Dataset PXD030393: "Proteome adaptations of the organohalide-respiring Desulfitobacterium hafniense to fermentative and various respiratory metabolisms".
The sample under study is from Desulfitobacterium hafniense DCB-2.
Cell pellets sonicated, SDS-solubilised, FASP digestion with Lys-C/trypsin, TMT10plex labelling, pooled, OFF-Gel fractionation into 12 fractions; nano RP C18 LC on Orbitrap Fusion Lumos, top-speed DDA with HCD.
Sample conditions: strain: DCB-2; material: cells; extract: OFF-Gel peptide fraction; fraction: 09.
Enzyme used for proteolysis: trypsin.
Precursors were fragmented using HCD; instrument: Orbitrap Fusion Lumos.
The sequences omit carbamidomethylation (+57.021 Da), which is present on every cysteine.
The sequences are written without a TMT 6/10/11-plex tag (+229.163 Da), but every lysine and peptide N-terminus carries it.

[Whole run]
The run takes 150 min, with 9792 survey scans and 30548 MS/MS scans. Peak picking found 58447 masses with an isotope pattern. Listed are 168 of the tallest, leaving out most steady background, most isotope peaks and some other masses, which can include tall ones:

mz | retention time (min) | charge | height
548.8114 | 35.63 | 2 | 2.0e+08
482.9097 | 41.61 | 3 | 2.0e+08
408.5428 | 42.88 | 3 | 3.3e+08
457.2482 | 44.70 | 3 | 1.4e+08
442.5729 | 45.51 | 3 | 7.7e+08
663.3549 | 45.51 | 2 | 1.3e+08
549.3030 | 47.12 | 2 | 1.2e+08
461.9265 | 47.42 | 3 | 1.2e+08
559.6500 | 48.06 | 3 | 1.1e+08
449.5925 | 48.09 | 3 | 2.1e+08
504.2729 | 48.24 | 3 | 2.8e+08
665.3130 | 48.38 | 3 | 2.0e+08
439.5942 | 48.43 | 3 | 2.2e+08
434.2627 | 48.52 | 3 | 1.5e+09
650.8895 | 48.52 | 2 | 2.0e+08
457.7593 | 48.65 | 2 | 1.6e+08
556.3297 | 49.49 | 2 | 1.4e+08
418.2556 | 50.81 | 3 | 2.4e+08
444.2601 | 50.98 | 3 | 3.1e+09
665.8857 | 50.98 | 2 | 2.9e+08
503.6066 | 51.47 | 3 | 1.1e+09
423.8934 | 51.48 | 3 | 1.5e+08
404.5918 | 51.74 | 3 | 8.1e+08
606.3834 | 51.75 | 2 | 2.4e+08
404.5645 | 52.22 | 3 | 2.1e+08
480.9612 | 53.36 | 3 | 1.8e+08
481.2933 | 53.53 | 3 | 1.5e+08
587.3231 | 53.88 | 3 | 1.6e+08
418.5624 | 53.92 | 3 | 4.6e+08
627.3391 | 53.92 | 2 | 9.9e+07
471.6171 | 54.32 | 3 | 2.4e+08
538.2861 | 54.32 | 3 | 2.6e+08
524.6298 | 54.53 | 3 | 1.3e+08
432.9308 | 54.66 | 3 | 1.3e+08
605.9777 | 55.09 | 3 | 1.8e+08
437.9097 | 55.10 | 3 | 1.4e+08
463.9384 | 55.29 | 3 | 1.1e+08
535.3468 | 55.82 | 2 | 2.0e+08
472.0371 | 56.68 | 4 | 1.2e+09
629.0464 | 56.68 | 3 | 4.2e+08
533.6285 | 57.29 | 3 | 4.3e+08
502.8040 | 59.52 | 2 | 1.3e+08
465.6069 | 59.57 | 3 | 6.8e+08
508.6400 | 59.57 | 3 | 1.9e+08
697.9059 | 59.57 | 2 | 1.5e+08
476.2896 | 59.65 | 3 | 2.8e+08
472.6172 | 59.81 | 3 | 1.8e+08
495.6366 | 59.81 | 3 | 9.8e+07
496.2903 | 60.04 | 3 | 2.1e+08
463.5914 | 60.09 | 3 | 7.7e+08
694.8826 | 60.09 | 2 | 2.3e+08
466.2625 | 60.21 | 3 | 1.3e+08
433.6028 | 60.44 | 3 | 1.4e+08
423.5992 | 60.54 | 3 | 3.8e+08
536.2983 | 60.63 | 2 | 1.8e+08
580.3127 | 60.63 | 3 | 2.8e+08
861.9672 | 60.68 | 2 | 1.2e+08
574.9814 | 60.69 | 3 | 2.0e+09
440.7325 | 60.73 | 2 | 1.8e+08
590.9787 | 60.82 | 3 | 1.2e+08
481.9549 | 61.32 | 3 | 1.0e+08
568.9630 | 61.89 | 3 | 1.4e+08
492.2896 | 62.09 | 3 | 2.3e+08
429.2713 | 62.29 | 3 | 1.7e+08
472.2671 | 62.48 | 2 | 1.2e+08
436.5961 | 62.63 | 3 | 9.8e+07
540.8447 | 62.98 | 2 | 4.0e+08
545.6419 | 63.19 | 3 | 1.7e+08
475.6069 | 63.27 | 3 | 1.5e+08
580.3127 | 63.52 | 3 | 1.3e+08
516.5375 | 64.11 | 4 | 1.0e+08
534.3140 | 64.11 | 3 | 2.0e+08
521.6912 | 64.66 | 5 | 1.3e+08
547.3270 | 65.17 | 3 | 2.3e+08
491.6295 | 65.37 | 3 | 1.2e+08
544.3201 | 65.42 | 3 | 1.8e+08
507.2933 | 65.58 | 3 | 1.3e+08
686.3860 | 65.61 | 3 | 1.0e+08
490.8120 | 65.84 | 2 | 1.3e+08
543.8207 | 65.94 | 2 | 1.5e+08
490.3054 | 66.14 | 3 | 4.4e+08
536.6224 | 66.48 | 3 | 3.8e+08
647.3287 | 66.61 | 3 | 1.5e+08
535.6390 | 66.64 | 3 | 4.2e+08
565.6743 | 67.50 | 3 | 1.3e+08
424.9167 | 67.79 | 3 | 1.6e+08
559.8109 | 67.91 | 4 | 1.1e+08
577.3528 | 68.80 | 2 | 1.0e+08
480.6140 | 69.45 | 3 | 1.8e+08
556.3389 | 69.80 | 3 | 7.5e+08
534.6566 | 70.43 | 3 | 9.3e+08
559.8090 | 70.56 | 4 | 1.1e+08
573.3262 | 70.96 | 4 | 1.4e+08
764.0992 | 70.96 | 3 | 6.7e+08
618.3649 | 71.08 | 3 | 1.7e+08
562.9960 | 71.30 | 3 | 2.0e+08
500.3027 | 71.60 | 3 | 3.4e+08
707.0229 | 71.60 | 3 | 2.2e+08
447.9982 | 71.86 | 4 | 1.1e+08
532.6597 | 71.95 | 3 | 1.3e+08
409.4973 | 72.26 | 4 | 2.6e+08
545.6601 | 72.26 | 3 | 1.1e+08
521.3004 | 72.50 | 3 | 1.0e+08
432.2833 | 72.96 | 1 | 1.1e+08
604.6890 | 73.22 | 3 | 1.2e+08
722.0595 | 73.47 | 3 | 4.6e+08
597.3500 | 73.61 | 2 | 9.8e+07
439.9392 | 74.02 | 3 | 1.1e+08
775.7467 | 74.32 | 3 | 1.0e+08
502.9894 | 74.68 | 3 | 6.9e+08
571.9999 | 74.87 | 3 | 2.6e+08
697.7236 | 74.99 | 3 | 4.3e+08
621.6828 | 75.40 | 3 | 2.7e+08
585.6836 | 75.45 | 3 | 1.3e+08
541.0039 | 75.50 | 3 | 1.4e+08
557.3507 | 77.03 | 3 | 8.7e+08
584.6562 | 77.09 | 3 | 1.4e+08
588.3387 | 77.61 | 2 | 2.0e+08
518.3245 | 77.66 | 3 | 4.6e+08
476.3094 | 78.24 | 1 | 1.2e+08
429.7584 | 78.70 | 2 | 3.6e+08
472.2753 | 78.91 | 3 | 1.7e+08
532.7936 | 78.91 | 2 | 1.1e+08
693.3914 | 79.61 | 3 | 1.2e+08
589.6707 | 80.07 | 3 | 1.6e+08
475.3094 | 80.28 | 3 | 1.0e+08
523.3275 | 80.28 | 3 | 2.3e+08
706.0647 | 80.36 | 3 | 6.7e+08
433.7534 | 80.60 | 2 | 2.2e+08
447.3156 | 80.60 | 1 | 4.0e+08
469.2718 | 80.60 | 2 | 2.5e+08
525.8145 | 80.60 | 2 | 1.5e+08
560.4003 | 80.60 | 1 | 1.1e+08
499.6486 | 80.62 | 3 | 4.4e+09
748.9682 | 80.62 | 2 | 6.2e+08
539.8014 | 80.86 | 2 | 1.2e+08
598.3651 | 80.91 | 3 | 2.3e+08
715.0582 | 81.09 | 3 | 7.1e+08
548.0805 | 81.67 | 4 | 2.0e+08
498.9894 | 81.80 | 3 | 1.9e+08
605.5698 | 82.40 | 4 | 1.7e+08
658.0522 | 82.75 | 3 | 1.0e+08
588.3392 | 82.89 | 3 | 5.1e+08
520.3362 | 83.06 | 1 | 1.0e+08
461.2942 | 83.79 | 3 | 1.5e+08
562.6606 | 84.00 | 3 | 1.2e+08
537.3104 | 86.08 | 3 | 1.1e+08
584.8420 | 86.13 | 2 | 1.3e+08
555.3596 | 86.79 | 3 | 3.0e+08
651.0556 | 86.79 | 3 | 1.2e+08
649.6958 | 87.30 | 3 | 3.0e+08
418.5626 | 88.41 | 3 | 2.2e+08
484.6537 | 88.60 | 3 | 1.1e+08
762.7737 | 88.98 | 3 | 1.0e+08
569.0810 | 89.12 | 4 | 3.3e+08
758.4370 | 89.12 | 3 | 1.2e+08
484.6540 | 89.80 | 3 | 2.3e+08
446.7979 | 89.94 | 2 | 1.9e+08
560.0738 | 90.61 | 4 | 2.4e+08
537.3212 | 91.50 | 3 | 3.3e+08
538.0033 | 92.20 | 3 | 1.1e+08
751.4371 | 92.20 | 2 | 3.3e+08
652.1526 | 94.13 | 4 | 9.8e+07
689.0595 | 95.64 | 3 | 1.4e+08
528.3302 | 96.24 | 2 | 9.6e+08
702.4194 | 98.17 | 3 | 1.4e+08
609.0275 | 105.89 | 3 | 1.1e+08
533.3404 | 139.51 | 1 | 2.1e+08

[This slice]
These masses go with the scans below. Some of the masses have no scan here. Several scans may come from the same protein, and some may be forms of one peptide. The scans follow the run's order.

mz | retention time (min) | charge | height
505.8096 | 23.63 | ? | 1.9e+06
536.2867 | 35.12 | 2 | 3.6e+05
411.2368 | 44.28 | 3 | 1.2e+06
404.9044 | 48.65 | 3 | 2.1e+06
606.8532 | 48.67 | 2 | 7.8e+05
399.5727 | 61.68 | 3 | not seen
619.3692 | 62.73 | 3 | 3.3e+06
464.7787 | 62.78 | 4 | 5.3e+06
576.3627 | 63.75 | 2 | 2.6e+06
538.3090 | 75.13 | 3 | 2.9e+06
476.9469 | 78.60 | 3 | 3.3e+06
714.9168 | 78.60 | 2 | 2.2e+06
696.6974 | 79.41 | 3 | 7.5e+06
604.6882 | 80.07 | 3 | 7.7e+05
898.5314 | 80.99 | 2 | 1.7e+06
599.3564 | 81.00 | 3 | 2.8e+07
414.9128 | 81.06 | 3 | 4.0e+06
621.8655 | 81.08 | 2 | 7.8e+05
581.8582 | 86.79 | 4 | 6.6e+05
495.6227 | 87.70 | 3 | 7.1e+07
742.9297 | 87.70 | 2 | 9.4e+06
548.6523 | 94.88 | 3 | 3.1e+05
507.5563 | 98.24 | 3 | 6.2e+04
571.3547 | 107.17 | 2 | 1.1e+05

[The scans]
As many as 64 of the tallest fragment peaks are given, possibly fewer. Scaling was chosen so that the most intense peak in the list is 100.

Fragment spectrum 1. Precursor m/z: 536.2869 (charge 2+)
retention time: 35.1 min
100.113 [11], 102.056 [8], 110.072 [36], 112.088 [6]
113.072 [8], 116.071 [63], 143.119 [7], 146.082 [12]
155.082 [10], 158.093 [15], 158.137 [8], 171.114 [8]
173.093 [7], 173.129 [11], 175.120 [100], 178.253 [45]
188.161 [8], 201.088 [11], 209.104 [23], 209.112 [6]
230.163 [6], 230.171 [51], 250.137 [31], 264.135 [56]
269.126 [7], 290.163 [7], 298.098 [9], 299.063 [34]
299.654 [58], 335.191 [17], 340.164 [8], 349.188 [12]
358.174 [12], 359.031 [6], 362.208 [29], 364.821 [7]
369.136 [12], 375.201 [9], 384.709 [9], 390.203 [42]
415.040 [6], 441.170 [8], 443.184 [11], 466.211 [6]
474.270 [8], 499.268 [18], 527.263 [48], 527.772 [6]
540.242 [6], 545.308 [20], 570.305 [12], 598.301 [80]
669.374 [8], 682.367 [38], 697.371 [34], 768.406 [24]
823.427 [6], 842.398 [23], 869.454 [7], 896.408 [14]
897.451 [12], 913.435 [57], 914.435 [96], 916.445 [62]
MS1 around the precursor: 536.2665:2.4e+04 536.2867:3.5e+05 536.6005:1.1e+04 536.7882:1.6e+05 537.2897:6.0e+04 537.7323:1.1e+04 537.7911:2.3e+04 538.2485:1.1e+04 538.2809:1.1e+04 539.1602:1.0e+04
Peptide: CHAVAER, 99%
Protein: Diguanylate cyclase (Dhaf_4666, B8FXR2)
Assignments: 175.120 is y1, 598.301 is b3, 230.171 is tag ion, 527.263 is b2, 390.203 is b1, 682.367 is y6, 110.072 is immonium H, 697.371 is b4, 362.208 is a1, 768.406 is b5, 545.308 is y5, 499.268 is a2, 158.093 is y1-NH3, 897.451 is b6, 349.188 is b4++, 358.174 is y3-NH3, 570.305 is a3, 375.201 is y3, 384.709 is b5++, 102.056 is immonium E, 474.270 is y4, 669.374 is a4, 869.454 is a6, 112.088 is immonium R-NH3, 527.772 is precursor-NH3++

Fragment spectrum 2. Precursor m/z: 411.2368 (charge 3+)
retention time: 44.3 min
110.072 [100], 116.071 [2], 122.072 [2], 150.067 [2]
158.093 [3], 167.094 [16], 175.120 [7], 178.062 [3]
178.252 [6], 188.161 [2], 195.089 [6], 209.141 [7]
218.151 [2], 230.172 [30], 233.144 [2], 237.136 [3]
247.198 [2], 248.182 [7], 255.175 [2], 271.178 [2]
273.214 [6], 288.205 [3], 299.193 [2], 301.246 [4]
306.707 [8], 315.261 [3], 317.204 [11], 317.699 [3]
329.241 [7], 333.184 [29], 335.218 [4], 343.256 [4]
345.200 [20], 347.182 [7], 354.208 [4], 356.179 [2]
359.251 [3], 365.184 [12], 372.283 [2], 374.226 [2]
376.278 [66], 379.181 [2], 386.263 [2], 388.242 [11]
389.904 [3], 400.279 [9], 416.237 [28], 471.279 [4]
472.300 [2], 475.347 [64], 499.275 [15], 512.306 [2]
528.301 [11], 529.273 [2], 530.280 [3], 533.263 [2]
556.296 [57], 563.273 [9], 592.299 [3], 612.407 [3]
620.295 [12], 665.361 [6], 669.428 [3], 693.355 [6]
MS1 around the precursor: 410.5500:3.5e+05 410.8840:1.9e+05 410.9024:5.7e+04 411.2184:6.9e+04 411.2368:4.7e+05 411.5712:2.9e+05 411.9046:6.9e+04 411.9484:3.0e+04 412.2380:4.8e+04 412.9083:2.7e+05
Peptide: DAM[+15.9949]GHVK, 99%
Protein: histidine kinase (Dhaf_4693, B8FXT8)
Assignments: 110.072 is immonium H, 376.278 is y1, 475.347 is y2, 556.296 is b4-CH4SO, 230.172 is tag ion, 416.237 is b2, 345.200 is b1, 167.094 is int GH-CO, 499.275 is b3-CH4SO, 620.295 is b4, 388.242 is a2, 317.204 is a1, 563.273 is b3, 306.707 is y3++, 209.141 is int HV-CO, 195.089 is int GH, 693.355 is b5-CH4SO, 335.218 is y4++, 669.428 is y4, 237.136 is int HV, 389.904 is precursor-CH4SO+++, 612.407 is y3, 592.299 is a4, 359.251 is y1-NH3, 379.181 is b5++

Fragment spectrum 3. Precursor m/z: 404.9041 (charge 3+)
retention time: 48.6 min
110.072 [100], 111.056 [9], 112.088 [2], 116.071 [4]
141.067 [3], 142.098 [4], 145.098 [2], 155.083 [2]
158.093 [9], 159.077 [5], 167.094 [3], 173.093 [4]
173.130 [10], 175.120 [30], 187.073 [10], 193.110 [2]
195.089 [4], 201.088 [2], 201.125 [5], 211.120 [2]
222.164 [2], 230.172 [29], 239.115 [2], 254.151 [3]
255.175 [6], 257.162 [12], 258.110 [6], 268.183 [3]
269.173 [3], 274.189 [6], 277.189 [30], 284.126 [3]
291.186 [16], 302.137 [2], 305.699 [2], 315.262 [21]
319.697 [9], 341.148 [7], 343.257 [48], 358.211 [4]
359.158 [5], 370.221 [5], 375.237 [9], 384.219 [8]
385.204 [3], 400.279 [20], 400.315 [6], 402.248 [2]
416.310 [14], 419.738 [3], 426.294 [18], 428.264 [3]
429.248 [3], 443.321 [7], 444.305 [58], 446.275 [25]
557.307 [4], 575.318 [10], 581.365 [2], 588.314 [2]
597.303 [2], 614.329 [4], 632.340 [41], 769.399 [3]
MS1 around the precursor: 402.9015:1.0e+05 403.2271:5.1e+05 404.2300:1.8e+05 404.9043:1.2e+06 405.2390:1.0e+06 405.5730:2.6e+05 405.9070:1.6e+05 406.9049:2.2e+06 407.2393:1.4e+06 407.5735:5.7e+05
Peptide: LTHGQ[+0.9840]ATVR, 99%
Protein: Oxidoreductase domain protein (Dhaf_4503, B8FWK6)
Assignments: 110.072 is immonium H, 444.305 is b2, 343.257 is b1, 632.340 is y6, 175.120 is y1, 230.172 is tag ion, 446.275 is y4, 315.262 is a1, 426.294 is b2-H2O, 291.186 is b3++, 416.310 is a2, 257.162 is y2-NH3, 187.073 is int GQ[+0.9840], 575.318 is y5, 173.130 is int TV-CO, 375.237 is y3, 319.697 is b4++, 158.093 is y1-NH3, 384.219 is b5++, 258.110 is int GQ[+0.9840]A, 274.189 is y2, 201.125 is int TV, 359.158 is int GQ[+0.9840]AT, 159.077 is int GQ[+0.9840]-CO, 173.093 is int AT, 614.329 is y6-H2O, 358.211 is y3-NH3, 195.089 is int HG, 557.307 is y5-H2O, 167.094 is int HG-CO, 385.204 is y7++, 428.264 is y4-H2O, 769.399 is y7, 419.738 is b6++, 429.248 is y4-NH3, 284.126 is int Q[+0.9840]AT-H2O, 581.365 is b3, 211.120 is int TH-CO, 239.115 is int TH, 145.098 is int AT-CO, 302.137 is int Q[+0.9840]AT, 201.088 is int Q[+0.9840]A, 155.083 is int AT-H2O, 112.088 is immonium R-NH3

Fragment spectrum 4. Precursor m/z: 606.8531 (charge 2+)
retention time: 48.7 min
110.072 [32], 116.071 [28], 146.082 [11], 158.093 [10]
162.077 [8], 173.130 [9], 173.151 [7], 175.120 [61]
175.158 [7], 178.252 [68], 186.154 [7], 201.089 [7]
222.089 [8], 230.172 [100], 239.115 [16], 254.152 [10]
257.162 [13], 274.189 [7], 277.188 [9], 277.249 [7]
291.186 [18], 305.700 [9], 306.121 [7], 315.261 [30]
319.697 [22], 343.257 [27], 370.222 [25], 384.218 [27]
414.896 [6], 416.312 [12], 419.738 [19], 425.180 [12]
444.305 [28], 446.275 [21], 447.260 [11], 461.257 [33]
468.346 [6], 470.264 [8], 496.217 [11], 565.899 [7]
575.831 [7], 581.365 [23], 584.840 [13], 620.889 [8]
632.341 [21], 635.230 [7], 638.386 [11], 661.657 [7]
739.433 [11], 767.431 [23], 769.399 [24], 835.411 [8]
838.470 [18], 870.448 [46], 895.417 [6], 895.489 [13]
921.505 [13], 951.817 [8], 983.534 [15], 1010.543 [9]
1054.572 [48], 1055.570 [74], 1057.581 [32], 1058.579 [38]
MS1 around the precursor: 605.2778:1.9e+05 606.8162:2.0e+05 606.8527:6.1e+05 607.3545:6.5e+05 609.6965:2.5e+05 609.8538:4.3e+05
Same neutral mass as scan 3, at another charge and at about the same time. Recurring here: scan 3's b4++, b5++, b6++, y1, y2, y4, y6 and y7.
Peptide: LTHGQ[+0.9840]ATVR, 99%
Protein: Oxidoreductase domain protein (Dhaf_4503, B8FWK6)
Assignments: 230.172 is tag ion, 175.120 is y1, 870.448 is y8, 461.257 is b7-H2O++, 110.072 is immonium H, 315.261 is a1, 444.305 is b2, 384.218 is b5++, 343.257 is b1, 769.399 is y7, 767.431 is b5, 581.365 is b3, 319.697 is b4++, 446.275 is y4, 632.341 is y6, 419.738 is b6++, 838.470 is b6, 239.115 is int TH, 921.505 is b7-H2O, 257.162 is y2-NH3, 416.312 is a2, 425.180 is int THGQ[+0.9840], 638.386 is b4, 739.433 is a5, 158.093 is y1-NH3, 470.264 is b7++, 274.189 is y2, 201.089 is int Q[+0.9840]A

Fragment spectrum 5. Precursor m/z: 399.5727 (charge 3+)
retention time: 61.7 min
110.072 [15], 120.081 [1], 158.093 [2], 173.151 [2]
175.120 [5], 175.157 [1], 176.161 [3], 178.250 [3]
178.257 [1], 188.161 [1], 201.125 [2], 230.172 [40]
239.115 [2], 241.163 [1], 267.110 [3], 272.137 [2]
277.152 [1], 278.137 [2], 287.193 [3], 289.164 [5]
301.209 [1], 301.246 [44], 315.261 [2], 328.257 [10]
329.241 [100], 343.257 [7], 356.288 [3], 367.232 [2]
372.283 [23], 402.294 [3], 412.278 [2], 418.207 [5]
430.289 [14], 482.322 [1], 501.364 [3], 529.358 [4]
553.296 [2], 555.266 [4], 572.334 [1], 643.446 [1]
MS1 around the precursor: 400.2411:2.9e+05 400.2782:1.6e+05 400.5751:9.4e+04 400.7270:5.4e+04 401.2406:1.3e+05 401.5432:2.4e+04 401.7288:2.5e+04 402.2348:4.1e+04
Peptide: LSVIHQ[+0.9840]NR, 99%
Protein: Oxidoreductase domain protein (Dhaf_4503, B8FWK6)
Assignments: 230.172 is tag ion, 110.072 is immonium H, 430.289 is b2, 343.257 is b1, 175.120 is y1, 418.207 is y3, 289.164 is y2, 529.358 is b3, 555.266 is y4, 501.364 is a3, 402.294 is a2, 272.137 is y2-NH3, 412.278 is b2-H2O, 315.261 is a1, 278.137 is y4++, 158.093 is y1-NH3

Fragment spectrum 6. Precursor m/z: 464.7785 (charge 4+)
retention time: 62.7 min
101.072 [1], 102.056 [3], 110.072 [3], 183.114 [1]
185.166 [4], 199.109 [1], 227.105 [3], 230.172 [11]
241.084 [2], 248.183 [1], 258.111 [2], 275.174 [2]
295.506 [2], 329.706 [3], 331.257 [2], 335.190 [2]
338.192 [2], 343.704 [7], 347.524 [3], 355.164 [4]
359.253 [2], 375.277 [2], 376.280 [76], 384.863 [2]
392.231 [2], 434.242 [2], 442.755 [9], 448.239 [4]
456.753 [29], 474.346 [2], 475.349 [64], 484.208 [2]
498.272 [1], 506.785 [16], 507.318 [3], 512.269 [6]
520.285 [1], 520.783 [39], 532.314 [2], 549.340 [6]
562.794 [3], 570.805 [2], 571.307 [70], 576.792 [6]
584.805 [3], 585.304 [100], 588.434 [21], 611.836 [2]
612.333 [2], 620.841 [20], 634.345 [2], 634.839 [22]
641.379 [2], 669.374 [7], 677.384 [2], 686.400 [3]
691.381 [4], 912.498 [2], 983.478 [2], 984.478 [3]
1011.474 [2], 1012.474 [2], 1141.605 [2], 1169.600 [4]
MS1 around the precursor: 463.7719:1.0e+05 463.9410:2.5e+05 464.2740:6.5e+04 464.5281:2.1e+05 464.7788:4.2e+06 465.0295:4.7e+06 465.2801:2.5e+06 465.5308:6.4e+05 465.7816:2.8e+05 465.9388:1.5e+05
Peptide: YRHPEQEVLVK, 99%
Protein: endopeptidase La (Dhaf_4930, B8G0I8)
Assignments: 585.304 is b7++, 376.280 is y1, 475.349 is y2, 520.783 is b6++, 456.753 is b5++, 634.839 is b8++, 588.434 is y3, 230.172 is tag ion, 343.704 is b3++, 669.374 is b3-NH3, 549.340 is b2, 576.792 is b7-NH3++, 512.269 is b6-NH3++, 1169.600 is b7, 448.239 is b5-NH3++, 355.164 is int PEQ, 691.381 is b9++, 686.400 is b3, 102.056 is immonium E, 347.524 is b6+++, 110.072 is immonium H, 227.105 is int PE, 912.498 is b5, 1141.605 is a7, 484.208 is int PEQE, 532.314 is b2-NH3, 335.190 is b3-NH3++, 258.111 is int EQ, 359.253 is y1-NH3, 392.231 is b4++, 275.174 is b2++, 101.072 is immonium Q, 199.109 is int PE-CO

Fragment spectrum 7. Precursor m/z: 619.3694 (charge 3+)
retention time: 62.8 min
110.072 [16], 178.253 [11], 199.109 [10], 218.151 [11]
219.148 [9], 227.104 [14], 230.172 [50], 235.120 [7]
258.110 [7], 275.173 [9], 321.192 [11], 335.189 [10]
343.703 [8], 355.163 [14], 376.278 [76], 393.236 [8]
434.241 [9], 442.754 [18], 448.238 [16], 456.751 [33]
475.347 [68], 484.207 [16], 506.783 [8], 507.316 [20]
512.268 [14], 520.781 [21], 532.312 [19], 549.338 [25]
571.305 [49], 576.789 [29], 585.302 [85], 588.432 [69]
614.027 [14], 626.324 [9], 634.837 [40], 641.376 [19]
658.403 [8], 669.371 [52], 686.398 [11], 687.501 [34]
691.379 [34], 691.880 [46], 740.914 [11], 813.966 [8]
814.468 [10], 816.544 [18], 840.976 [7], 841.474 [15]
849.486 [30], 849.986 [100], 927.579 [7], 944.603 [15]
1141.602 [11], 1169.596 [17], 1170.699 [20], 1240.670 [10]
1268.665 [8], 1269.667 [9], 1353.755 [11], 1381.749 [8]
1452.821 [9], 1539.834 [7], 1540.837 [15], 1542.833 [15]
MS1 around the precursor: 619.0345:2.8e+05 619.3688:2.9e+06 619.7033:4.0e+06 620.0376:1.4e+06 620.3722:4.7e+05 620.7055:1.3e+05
The same neutral mass as scan 6, at another charge and at about the same time. The peaks in common include that scan's b6++, b7, b7++, b8++, b9++, y1, y2 and y3.
Peptide: YRHPEQEVLVK, 99%
Protein: endopeptidase La (Dhaf_4930, B8G0I8)
Assignments: 585.302 is b7++, 376.278 is y1, 588.432 is y3, 475.347 is y2, 669.371 is b3-NH3, 230.172 is tag ion, 691.880 is b9++ M+1, 634.837 is b8++, 687.501 is y4, 691.379 is b9++, 456.751 is b5++, 576.789 is b7-NH3++, 549.338 is b2, 520.781 is b6++, 1170.699 is y8, 532.312 is b2-NH3, 816.544 is y5, 1169.596 is b7, 448.238 is b5-NH3++, 110.072 is immonium H, 484.207 is int PEQE, 944.603 is y6, 512.268 is b6-NH3++, 355.163 is int PEQ, 227.104 is int PE, 740.914 is b10++, 1141.602 is a7, 1353.755 is a9, 686.398 is b3, 1240.670 is a8, 335.189 is b3-NH3++, 199.109 is int PE-CO, 626.324 is b8-NH3++, 275.173 is b2++, 1269.667 is b8 M+1, 1381.749 is b9, 1268.665 is b8, 658.403 is a3, 343.703 is b3++, 393.236 is b1, 258.110 is int EQ, 235.120 is int HP, 927.579 is y6-NH3

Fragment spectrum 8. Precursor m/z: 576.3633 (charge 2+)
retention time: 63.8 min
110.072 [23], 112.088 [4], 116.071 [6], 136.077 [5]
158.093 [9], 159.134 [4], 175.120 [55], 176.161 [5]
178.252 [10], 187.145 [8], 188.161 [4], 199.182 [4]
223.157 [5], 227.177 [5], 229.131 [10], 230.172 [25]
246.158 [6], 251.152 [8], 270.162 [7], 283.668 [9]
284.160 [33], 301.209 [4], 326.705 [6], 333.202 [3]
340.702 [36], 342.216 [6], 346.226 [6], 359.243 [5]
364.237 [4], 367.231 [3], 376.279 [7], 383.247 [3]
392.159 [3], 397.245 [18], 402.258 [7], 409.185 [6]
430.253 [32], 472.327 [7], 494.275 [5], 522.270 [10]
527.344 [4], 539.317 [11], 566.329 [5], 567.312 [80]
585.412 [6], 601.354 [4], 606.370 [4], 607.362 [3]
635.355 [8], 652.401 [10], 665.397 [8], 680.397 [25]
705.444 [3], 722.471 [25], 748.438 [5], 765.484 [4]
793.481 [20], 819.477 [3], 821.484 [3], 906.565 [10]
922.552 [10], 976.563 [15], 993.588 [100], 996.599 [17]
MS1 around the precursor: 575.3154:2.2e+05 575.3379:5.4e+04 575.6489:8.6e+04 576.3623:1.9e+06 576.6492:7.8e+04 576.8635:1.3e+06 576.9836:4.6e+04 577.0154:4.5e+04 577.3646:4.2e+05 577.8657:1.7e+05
Peptide: HLAELIAR, 98%
Protein: endopeptidase La (Dhaf_4930, B8G0I8)
Assignments: 175.120 is y1, 340.702 is b4++, 680.397 is b4, 230.172 is tag ion, 110.072 is immonium H, 793.481 is b5, 397.245 is b5++, 906.565 is b6, 229.131 is y2-NH3, 652.401 is a4, 158.093 is y1-NH3, 472.327 is y4, 246.158 is y2, 342.216 is y3-NH3, 359.243 is y3, 765.484 is a5, 112.088 is immonium R-NH3, 367.231 is b1

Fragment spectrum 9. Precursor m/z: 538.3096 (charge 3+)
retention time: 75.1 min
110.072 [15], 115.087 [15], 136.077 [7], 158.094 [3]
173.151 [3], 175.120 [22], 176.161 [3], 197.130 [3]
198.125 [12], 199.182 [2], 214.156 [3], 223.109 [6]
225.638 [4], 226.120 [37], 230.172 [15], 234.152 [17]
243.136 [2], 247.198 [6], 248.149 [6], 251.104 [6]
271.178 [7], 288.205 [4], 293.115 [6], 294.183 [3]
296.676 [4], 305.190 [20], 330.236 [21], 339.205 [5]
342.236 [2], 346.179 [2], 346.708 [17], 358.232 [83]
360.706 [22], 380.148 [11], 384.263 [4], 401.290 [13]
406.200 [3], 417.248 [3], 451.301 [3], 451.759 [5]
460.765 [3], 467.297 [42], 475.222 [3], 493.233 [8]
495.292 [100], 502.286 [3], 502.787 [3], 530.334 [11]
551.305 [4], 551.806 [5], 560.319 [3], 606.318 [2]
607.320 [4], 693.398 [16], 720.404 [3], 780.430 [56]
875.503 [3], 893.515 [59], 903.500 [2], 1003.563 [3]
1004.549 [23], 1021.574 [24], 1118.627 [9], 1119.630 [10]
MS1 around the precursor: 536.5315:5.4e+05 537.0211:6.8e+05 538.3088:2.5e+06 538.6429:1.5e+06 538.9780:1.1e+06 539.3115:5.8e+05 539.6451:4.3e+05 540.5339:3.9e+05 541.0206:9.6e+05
Peptide: QHPQLSYELIR, 99%
Protein: Cyclase family protein (Dhaf_0509, B8FU27)
Assignments: 495.292 is b2, 358.232 is b1, 893.515 is y7, 780.430 is y6, 467.297 is a2, 226.120 is int PQ, 1021.574 is y8, 1004.549 is y8-NH3, 360.706 is b4++, 175.120 is y1, 330.236 is a1, 693.398 is y5, 230.172 is tag ion, 110.072 is immonium H, 401.290 is y3, 198.125 is int PQ-CO, 530.334 is y4, 380.148 is int SYE, 1119.630 is y9 M+1, 1118.627 is y9, 493.233 is int LSYE, 136.077 is immonium Y, 271.178 is y2-NH3, 248.149 is b2++, 223.109 is int SY-CO, 293.115 is int YE, 251.104 is int SY, 451.759 is b6-H2O++, 339.205 is int PQL, 288.205 is y2, 296.676 is b3++, 384.263 is y3-NH3, 551.305 is y9-NH3++, 417.248 is b5++, 875.503 is y7-H2O, 720.404 is b4, 1003.563 is y8-H2O, 460.765 is b6++, 158.094 is y1-NH3, 406.200 is int YEL, 502.787 is y8-H2O++ M+1, 502.286 is y8-H2O++, 903.500 is b6-NH3, 243.136 is int EL

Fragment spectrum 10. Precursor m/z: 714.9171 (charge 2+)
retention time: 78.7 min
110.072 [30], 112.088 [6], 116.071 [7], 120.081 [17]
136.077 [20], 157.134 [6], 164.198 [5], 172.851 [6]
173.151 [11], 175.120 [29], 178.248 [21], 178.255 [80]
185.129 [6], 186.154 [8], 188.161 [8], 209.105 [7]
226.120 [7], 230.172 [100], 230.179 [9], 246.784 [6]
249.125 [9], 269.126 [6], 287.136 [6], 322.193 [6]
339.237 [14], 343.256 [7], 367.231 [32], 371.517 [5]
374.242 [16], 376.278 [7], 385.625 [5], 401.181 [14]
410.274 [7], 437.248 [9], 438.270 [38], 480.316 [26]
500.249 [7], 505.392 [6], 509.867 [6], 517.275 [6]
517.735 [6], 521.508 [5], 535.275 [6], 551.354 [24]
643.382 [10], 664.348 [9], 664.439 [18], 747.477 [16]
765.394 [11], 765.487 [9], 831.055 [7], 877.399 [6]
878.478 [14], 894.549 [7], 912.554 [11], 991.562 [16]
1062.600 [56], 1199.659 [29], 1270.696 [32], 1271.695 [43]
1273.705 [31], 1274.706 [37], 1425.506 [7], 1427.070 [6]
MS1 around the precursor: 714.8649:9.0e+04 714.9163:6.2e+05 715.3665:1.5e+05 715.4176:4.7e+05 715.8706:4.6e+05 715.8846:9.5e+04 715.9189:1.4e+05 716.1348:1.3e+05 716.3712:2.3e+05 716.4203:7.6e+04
Peptide: HAILTFVNER, 99%
Protein: UPF0182 protein DSY1630 (DSY1630, Q24X23)
Assignments: 230.172 is tag ion, 1062.600 is y9, 438.270 is b2, 367.231 is b1, 110.072 is immonium H, 175.120 is y1, 551.354 is b3, 664.439 is b4, 120.081 is immonium F, 747.477 is b5-H2O, 374.242 is b5-H2O++, 991.562 is y8, 878.478 is y7, 339.237 is a1, 401.181 is y3-NH3, 912.554 is b6, 765.394 is y6, 765.487 is b5, 664.348 is y5, 894.549 is b6-H2O, 410.274 is a2, 500.249 is y4-NH3, 112.088 is immonium R-NH3, 517.275 is y4, 287.136 is y2-NH3

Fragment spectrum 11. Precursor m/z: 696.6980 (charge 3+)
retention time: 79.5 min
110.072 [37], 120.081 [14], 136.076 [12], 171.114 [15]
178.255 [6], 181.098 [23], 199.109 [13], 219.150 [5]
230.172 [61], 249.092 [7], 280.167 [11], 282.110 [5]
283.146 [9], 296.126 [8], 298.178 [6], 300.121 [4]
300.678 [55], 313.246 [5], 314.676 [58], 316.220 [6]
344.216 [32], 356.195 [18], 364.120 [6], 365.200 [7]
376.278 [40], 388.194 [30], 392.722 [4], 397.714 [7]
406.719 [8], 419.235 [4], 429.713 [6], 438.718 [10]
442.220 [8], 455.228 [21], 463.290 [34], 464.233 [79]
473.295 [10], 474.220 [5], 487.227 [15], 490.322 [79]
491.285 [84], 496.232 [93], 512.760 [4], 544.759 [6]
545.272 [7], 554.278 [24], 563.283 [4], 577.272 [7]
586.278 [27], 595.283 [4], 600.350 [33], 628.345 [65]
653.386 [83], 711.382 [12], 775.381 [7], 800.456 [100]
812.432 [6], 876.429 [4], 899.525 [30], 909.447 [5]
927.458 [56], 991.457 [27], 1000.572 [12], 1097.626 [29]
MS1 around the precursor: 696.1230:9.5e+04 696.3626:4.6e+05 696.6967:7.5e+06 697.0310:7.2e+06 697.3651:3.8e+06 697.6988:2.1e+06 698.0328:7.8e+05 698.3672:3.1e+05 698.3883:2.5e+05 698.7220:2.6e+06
Peptide: NFHM[+15.9949]TDPTVFYNK, 99%
Protein: UPF0182 protein DSY1630 (DSY1630, Q24X23)
Assignments: 800.456 is y4, 496.232 is b6++, 491.285 is b2, 653.386 is y3, 490.322 is y2, 628.345 is b3, 230.172 is tag ion, 314.676 is b3++, 927.458 is b6-CH4SO, 376.278 is y1, 110.072 is immonium H, 463.290 is a2, 600.350 is a3, 344.216 is b1, 899.525 is y5, 388.194 is b4++, 1097.626 is y7, 991.457 is b6, 586.278 is b8-H2O++, 181.098 is int PT-H2O, 487.227 is b6-H2O++, 171.114 is int PT-CO, 120.081 is immonium F, 199.109 is int PT, 1000.572 is y6, 136.076 is immonium Y, 711.382 is b4-CH4SO, 280.167 is int PTV-H2O, 473.295 is y2-NH3, 438.718 is b5++, 775.381 is b4, 249.092 is int M[+15.9949]T, 298.178 is int PTV, 429.713 is b5-H2O++, 364.120 is int M[+15.9949]TD, 316.220 is a1, 812.432 is b5-CH4SO, 544.759 is b7++, 595.283 is b8++, 876.429 is b5

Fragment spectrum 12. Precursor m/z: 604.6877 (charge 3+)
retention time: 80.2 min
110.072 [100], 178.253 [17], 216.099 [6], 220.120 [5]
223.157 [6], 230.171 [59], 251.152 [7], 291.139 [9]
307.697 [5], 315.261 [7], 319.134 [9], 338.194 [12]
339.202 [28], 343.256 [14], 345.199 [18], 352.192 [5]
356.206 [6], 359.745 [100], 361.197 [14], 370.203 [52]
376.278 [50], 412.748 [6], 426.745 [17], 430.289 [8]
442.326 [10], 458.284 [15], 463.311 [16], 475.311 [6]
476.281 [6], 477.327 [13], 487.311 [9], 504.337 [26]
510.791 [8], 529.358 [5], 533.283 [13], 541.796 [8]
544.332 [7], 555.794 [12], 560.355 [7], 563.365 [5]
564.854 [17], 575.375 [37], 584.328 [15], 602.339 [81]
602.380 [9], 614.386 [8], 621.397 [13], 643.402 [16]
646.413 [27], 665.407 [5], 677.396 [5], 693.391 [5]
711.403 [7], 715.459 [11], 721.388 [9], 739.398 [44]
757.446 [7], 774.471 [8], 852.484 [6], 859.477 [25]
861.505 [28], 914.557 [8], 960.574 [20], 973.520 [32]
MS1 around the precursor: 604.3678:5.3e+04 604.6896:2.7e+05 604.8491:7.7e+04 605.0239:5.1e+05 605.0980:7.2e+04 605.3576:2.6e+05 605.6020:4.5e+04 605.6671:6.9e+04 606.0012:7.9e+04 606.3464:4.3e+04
Peptide: not identified

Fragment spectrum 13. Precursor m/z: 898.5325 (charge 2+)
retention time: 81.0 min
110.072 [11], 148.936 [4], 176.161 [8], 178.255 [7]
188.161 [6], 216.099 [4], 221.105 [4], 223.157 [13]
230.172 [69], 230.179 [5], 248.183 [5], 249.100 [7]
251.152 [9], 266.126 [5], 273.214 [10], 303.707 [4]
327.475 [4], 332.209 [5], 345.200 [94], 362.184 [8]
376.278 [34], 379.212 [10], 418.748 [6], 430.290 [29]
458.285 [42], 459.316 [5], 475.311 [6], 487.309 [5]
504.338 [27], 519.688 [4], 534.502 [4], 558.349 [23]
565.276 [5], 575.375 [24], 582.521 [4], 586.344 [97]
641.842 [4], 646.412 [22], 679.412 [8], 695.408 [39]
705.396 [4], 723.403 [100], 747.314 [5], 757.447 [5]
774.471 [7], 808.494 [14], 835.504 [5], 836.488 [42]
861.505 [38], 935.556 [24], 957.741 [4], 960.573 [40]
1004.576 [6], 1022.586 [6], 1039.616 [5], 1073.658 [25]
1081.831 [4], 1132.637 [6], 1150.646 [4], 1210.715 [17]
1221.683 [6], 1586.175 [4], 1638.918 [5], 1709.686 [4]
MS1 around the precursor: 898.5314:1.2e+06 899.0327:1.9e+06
Peptide: DIQHIVSQAAQK, 99%
Protein: endopeptidase La (Dhaf_4930, B8G0I8)
Assignments: 723.403 is b4, 586.344 is b3, 345.200 is b1, 230.172 is tag ion, 836.488 is b5, 458.285 is b2, 960.573 is y7, 695.408 is a4, 861.505 is y6, 376.278 is y1, 430.290 is a2, 504.338 is y2, 1073.658 is y8, 935.556 is b6, 575.375 is y3, 558.349 is a3, 646.412 is y4, 1210.715 is y9, 808.494 is a5, 223.157 is int HI-CO, 110.072 is immonium H, 379.212 is int IQH, 251.152 is int HI, 774.471 is y5, 1022.586 is b7, 1221.683 is b9, 1132.637 is b8-H2O, 1004.576 is b7-H2O, 266.126 is int QH, 487.309 is y2-NH3, 757.447 is y5-NH3, 1150.646 is b8, 216.099 is int SQ, 705.396 is b4-H2O

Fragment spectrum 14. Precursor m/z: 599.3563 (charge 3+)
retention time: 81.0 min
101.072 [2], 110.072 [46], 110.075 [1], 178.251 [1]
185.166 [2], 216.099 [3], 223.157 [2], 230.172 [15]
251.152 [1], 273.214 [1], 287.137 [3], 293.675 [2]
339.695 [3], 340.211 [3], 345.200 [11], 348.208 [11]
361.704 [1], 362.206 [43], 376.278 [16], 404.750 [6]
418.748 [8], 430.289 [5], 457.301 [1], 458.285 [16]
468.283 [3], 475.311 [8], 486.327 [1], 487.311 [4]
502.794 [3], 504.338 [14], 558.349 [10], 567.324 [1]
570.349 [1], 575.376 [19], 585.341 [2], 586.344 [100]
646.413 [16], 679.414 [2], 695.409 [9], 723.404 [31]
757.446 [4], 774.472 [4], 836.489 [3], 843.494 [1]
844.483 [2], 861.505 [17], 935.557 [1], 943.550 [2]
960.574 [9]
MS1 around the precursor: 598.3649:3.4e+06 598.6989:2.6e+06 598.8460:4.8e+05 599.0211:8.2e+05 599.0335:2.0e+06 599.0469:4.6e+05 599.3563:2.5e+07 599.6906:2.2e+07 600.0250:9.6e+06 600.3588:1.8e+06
The same neutral mass as scan 13, at another charge and at about the same time. Shared peaks include scan 13's b6, y1, y2, y3, y4, y5, y6 and y7.
Peptide: DIQHIVSQAAQK, 99%
Protein: endopeptidase La (Dhaf_4930, B8G0I8)
Assignments: 586.344 is b3, 110.072 is immonium H, 362.206 is b4++, 723.404 is b4, 575.376 is y3, 861.505 is y6, 458.285 is b2, 376.278 is y1, 646.413 is y4, 230.172 is tag ion, 504.338 is y2, 345.200 is b1, 558.349 is a3, 960.574 is y7, 695.409 is a4, 418.748 is b5++, 430.289 is a2, 487.311 is y2-NH3, 774.472 is y5, 757.446 is y5-NH3, 836.489 is b5, 216.099 is int SQ, 287.137 is int SQA, 468.283 is b6++, 502.794 is b7-H2O++, 223.157 is int HI-CO, 844.483 is y6-NH3, 101.072 is immonium Q, 943.550 is y7-NH3, 486.327 is y2-H2O, 251.152 is int HI, 935.557 is b6, 843.494 is y6-H2O

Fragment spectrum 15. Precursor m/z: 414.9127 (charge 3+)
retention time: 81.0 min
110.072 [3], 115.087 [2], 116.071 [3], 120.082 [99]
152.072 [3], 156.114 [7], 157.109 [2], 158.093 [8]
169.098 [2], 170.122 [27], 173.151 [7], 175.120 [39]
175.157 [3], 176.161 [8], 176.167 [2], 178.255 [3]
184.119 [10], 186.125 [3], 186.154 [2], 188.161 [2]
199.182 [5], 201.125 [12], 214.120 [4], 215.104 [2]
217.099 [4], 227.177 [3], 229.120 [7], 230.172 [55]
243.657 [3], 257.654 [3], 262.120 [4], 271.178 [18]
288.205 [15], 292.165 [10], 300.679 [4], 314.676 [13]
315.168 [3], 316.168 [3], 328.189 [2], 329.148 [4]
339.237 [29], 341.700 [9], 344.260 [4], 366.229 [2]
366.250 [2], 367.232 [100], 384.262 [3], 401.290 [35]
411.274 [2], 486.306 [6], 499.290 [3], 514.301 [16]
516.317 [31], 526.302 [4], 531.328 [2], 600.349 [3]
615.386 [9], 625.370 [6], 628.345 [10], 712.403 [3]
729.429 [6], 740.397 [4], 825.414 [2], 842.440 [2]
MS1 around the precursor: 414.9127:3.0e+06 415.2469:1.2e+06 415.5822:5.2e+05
Peptide: HFNVDILR, 99%
Protein: PHP domain protein (Dhaf_3099, B8G061)
Assignments: 367.232 is b1, 120.082 is immonium F, 230.172 is tag ion, 175.120 is y1, 401.290 is y3, 516.317 is y4, 339.237 is a1, 271.178 is y2-NH3, 514.301 is b2, 288.205 is y2, 314.676 is b3++, 201.125 is int DI-CO, 628.345 is b3, 184.119 is b1++, 615.386 is y5, 158.093 is y1-NH3, 229.120 is int DI, 486.306 is a2, 729.429 is y6, 199.182 is int IL-CO, 262.120 is int FN, 329.148 is int NVD, 214.120 is int NV, 186.125 is int NV-CO, 600.349 is a3, 499.290 is y4-NH3, 110.072 is immonium H, 227.177 is int IL, 257.654 is b2++, 712.403 is y6-NH3, 384.262 is y3-NH3, 842.440 is b5, 328.189 is int VDI, 215.104 is int VD, 825.414 is b5-NH3, 157.109 is y1-H2O

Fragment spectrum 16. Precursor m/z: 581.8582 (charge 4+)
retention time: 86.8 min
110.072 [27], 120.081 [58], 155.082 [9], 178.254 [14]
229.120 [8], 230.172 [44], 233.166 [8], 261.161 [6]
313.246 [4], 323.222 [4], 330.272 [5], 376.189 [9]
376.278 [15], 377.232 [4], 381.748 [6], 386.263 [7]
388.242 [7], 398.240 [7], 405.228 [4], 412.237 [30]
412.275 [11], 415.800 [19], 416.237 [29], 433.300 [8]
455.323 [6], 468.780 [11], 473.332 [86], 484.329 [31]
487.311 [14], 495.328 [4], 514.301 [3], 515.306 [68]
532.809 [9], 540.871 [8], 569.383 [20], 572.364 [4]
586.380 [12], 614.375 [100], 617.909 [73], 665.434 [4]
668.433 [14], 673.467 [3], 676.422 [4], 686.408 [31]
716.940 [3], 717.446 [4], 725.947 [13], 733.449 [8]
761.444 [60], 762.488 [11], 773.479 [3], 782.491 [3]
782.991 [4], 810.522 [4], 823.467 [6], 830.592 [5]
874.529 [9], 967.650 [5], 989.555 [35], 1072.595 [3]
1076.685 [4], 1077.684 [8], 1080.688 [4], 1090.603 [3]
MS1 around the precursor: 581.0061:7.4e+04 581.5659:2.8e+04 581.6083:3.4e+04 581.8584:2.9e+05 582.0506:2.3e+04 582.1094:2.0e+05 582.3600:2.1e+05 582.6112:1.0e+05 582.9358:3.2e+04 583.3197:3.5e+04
Peptide: GQVVFLDTPGIHKPK with an M+1 precursor, 90%
Assignments: 473.332 is y2, 617.909 is y7++, 120.081 is immonium F, 230.172 is tag ion, 484.329 is y4++, 110.072 is immonium H, 569.383 is y6++, 415.800 is y3++, 376.278 is y1, 668.433 is y8++, 725.947 is y9++, 412.275 is y7+++, 762.488 is int PGIHK, 376.189 is int FLD, 540.871 is y5++, 455.323 is y2-H2O, 830.592 is y3, 967.650 is y4, 323.222 is y4+++, 782.991 is y10++ M+1, 665.434 is int GIHK, 717.446 is y9-H2O++ M+1, 405.228 is int PGIH, 1072.595 is b8-NH3, 716.940 is y9-H2O++, 773.479 is y10-H2O++, 782.491 is y10++

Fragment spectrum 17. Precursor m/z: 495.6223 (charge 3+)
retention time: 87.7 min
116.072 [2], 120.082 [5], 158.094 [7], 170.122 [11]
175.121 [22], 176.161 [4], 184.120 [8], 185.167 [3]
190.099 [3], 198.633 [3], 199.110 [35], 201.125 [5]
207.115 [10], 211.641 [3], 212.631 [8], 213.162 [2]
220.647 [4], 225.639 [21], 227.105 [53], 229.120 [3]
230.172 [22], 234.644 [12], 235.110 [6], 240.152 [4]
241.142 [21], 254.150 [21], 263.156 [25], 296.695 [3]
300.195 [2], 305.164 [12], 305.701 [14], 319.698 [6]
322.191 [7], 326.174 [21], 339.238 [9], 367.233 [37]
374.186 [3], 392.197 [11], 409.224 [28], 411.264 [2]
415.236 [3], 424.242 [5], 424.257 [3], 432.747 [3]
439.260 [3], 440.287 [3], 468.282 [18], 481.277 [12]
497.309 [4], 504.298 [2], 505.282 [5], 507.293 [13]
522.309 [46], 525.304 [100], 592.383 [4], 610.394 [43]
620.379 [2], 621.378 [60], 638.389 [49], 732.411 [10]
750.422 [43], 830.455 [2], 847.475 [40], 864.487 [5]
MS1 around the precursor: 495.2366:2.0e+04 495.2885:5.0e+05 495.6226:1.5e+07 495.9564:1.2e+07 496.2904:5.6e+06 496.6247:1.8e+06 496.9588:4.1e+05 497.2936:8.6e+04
Peptide: HTGLPEVLSFR, 99%
Protein: Diaminopimelate decarboxylase (lysA, B8G0D4)
Assignments: 525.304 is b3, 621.378 is y5, 227.105 is int PE, 638.389 is b4, 522.309 is y4, 610.394 is a4, 750.422 is y6, 847.475 is y7, 367.233 is b1, 199.110 is int PE-CO, 409.224 is y3, 263.156 is b3++, 230.172 is tag ion, 175.121 is y1, 254.150 is b3-H2O++, 326.174 is int PEV, 225.639 is b2-H2O++, 468.282 is b2, 507.293 is b3-H2O, 234.644 is b2++, 305.164 is y2-NH3, 392.197 is y3-NH3, 732.411 is y6-H2O, 207.115 is int SF-CO, 339.238 is a1, 184.120 is b1++, 158.094 is y1-NH3, 322.191 is y2, 319.698 is b4++, 235.110 is int SF, 424.242 is y7++, 120.082 is immonium F, 505.282 is y4-NH3, 864.487 is b6, 201.125 is int LS, 497.309 is a3, 185.167 is int VL-CO, 229.120 is int EV, 440.287 is a2, 432.747 is b6++, 415.236 is y7-H2O++, 439.260 is int LPEV, 213.162 is int VL, 504.298 is y4-H2O, 620.379 is b4-H2O, 830.455 is y7-NH3, 300.195 is int VLS

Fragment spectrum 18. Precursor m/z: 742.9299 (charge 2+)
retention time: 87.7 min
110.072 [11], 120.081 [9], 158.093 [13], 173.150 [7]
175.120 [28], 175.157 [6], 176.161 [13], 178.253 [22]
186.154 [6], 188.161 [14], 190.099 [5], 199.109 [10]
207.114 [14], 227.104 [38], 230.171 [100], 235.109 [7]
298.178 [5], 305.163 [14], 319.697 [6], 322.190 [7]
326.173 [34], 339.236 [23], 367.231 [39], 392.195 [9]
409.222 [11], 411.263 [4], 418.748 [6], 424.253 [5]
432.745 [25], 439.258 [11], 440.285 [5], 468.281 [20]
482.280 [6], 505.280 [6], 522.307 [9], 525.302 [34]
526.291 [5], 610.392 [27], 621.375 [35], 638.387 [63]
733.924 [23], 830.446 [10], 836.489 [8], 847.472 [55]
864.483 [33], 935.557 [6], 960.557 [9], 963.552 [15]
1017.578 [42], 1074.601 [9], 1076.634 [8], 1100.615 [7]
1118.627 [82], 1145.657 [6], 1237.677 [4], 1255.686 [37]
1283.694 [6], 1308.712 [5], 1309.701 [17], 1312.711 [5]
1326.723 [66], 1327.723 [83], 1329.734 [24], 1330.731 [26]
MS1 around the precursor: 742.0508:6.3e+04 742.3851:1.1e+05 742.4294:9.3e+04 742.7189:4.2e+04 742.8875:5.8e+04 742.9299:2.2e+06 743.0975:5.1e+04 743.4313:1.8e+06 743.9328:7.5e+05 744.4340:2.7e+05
Same neutral mass as scan 17, in a different charge state and at about the same time. The peaks in common include that scan's b6, b6++, y1, y2, y3, y4, y5 and y7.
Peptide: HTGLPEVLSFR, 99%
Protein: Diaminopimelate decarboxylase (lysA, B8G0D4)
Assignments: 230.171 is tag ion, 1118.627 is y10, 638.387 is b4, 847.472 is y7, 1017.578 is y9, 367.231 is b1, 227.104 is int PE, 621.375 is y5, 525.302 is b3, 326.173 is int PEV, 864.483 is b6, 175.120 is y1, 610.392 is a4, 432.745 is b6++, 339.236 is a1, 733.924 is precursor-H2O++, 468.281 is b2, 963.552 is b7, 207.114 is int SF-CO, 305.163 is y2-NH3, 158.093 is y1-NH3, 439.258 is int LPEV, 409.222 is y3, 110.072 is immonium H, 830.446 is y7-NH3, 199.109 is int PE-CO, 120.081 is immonium F, 960.557 is y8, 392.195 is y3-NH3, 522.307 is y4, 1076.634 is b8, 836.489 is a6, 322.190 is y2, 1100.615 is y10-H2O, 235.109 is int SF, 482.280 is b7++, 935.557 is a7, 505.280 is y4-NH3, 1145.657 is b9-H2O, 440.285 is a2, 526.291 is int PEVLS

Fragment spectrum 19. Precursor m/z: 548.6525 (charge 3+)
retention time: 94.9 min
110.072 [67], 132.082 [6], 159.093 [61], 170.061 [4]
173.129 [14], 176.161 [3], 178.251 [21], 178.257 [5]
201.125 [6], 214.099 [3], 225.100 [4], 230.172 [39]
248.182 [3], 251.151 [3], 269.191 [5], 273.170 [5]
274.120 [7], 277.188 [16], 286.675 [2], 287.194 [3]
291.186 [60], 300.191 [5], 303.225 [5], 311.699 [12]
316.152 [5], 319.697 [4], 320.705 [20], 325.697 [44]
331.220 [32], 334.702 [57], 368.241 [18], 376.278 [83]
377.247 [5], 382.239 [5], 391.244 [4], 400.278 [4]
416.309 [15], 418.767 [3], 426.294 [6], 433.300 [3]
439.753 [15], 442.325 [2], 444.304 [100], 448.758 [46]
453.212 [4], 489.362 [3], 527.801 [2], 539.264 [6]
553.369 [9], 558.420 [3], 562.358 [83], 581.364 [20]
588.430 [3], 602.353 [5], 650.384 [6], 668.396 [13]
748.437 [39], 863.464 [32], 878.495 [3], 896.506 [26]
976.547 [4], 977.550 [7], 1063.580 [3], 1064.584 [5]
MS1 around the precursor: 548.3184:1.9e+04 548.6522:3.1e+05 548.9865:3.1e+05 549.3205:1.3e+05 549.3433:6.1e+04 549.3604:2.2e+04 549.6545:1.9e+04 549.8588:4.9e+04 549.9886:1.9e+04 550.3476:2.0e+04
Peptide: TLHSLDWWK, 99%
Protein: Methyltransferase type 11 (Dhaf_1942, B8FR67)
Assignments: 444.304 is b2, 376.278 is y1, 562.358 is y2, 110.072 is immonium H, 159.093 is immonium W, 291.186 is b3++, 334.702 is b4++, 448.758 is b6++, 325.697 is b4-H2O++, 230.172 is tag ion, 748.437 is y3, 331.220 is b1, 863.464 is y4, 896.506 is b6, 581.364 is b3, 416.309 is a2, 439.753 is b6-H2O++, 173.129 is int SL-CO, 668.396 is b4, 553.369 is a3, 201.125 is int SL, 650.384 is b4-H2O, 426.294 is b2-H2O, 273.170 is y2-NH3++, 316.152 is int SLD, 1064.584 is b7-H2O, 382.239 is b5-H2O++, 303.225 is a1, 453.212 is int HSLD, 976.547 is y5, 225.100 is int HS, 391.244 is b5++, 1063.580 is y6, 251.151 is int LH, 878.495 is b6-H2O

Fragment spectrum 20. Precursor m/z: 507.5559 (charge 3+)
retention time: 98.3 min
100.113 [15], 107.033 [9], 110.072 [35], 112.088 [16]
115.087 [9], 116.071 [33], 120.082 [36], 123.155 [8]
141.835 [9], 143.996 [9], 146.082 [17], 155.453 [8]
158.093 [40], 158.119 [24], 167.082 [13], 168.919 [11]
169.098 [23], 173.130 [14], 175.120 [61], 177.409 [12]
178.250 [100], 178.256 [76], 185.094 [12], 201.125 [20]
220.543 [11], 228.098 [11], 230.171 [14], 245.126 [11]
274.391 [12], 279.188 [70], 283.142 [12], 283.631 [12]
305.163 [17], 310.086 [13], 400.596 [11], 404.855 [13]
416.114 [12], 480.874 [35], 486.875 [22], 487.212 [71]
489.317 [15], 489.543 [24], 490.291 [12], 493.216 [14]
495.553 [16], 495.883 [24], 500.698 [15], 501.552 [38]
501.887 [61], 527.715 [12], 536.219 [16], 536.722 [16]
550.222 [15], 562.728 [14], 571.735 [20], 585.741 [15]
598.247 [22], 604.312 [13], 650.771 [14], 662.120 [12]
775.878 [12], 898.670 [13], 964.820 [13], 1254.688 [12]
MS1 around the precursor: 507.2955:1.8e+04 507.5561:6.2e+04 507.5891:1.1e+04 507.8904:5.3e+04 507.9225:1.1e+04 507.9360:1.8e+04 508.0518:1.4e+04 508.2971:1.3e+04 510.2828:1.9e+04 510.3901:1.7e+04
Peptide: no confident match

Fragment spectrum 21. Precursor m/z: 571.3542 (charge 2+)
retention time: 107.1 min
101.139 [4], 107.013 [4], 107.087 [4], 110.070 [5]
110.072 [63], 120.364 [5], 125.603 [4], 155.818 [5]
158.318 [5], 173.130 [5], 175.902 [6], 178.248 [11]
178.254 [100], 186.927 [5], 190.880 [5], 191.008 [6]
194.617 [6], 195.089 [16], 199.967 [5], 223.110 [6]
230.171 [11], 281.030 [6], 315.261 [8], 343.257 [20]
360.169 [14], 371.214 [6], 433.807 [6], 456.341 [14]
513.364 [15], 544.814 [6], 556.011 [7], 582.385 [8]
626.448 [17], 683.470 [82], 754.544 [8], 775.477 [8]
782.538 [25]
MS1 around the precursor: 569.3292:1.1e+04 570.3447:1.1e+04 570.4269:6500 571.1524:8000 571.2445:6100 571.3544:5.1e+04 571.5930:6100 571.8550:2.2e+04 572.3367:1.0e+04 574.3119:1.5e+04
Peptide: ILGLGVHGF, 99%
Protein: endopeptidase La (Dhaf_4930, B8G0I8)
Assignments: 683.470 is b5, 110.072 is immonium H, 782.538 is b6, 343.257 is b1, 626.448 is b4, 195.089 is int HG, 513.364 is b3, 360.169 is y3, 456.341 is b2, 230.171 is tag ion, 754.544 is a6, 315.261 is a1, 223.110 is y2

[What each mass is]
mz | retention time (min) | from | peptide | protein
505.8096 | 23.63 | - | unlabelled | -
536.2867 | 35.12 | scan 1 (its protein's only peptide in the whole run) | CHAVAER | Diguanylate cyclase (B8FXR2) (rests on one peptide)
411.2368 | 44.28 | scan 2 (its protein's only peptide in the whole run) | DAM[+15.9949]GHVK | histidine kinase (B8FXT8) (rests on one peptide)
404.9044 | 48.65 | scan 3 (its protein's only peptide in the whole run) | LTHGQ[+0.9840]ATVR | Oxidoreductase domain protein (B8FWK6) (rests on one peptide)
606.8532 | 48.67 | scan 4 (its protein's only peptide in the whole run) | LTHGQ[+0.9840]ATVR | Oxidoreductase domain protein (B8FWK6) (rests on one peptide)
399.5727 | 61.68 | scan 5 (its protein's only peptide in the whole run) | LSVIHQ[+0.9840]NR | Oxidoreductase domain protein (B8FWK6) (rests on one peptide)
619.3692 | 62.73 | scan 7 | YRHPEQEVLVK | endopeptidase La (B8G0I8)
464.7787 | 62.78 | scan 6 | YRHPEQEVLVK | endopeptidase La (B8G0I8)
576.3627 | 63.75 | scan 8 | HLAELIAR | endopeptidase La (B8G0I8)
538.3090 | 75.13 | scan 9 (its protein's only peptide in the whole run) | QHPQLSYELIR | Cyclase family protein (B8FU27) (rests on one peptide)
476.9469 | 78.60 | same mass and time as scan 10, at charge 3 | HAILTFVNER | DSY1630
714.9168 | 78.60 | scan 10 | HAILTFVNER | DSY1630
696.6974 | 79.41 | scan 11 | NFHM[+15.9949]TDPTVFYNK | DSY1630
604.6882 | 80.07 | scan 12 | unlabelled | -
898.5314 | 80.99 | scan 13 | DIQHIVSQAAQK | endopeptidase La (B8G0I8)
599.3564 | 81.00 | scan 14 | DIQHIVSQAAQK | endopeptidase La (B8G0I8)
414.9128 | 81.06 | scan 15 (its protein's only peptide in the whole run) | HFNVDILR | PHP domain protein (B8G061) (rests on one peptide)
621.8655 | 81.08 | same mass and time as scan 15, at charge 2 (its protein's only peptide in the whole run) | HFNVDILR | PHP domain protein (B8G061) (rests on one peptide)
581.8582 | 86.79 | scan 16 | GQVVFLDTPGIHKPK with an M+1 precursor | -
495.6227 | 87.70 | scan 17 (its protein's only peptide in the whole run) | HTGLPEVLSFR | lysA (rests on one peptide)
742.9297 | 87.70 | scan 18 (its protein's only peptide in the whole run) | HTGLPEVLSFR | lysA (rests on one peptide)
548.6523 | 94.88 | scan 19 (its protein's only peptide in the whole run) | TLHSLDWWK | Methyltransferase type 11 (B8FR67) (rests on one peptide)
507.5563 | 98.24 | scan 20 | unlabelled | -
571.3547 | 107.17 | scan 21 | ILGLGVHGF | endopeptidase La (B8G0I8)

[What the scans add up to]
- Scans 3, 4 and 5: 2 peptides of Oxidoreductase domain protein (Dhaf_4503, B8FWK6). These scans cover residues 119-126 and 146-154 of its 345 residues.
- Scans 6, 7, 8, 13, 14 and 21: 4 peptides of endopeptidase La (Dhaf_4930, B8G0I8). These scans cover residues 118-125, 399-410, 446-456 and 486-494 of its 652 residues.
- Scans 10 and 11: 2 peptides of UPF0182 protein DSY1630 (DSY1630, Q24X23). These scans cover residues 72-81 and 670-682 of its 960 residues.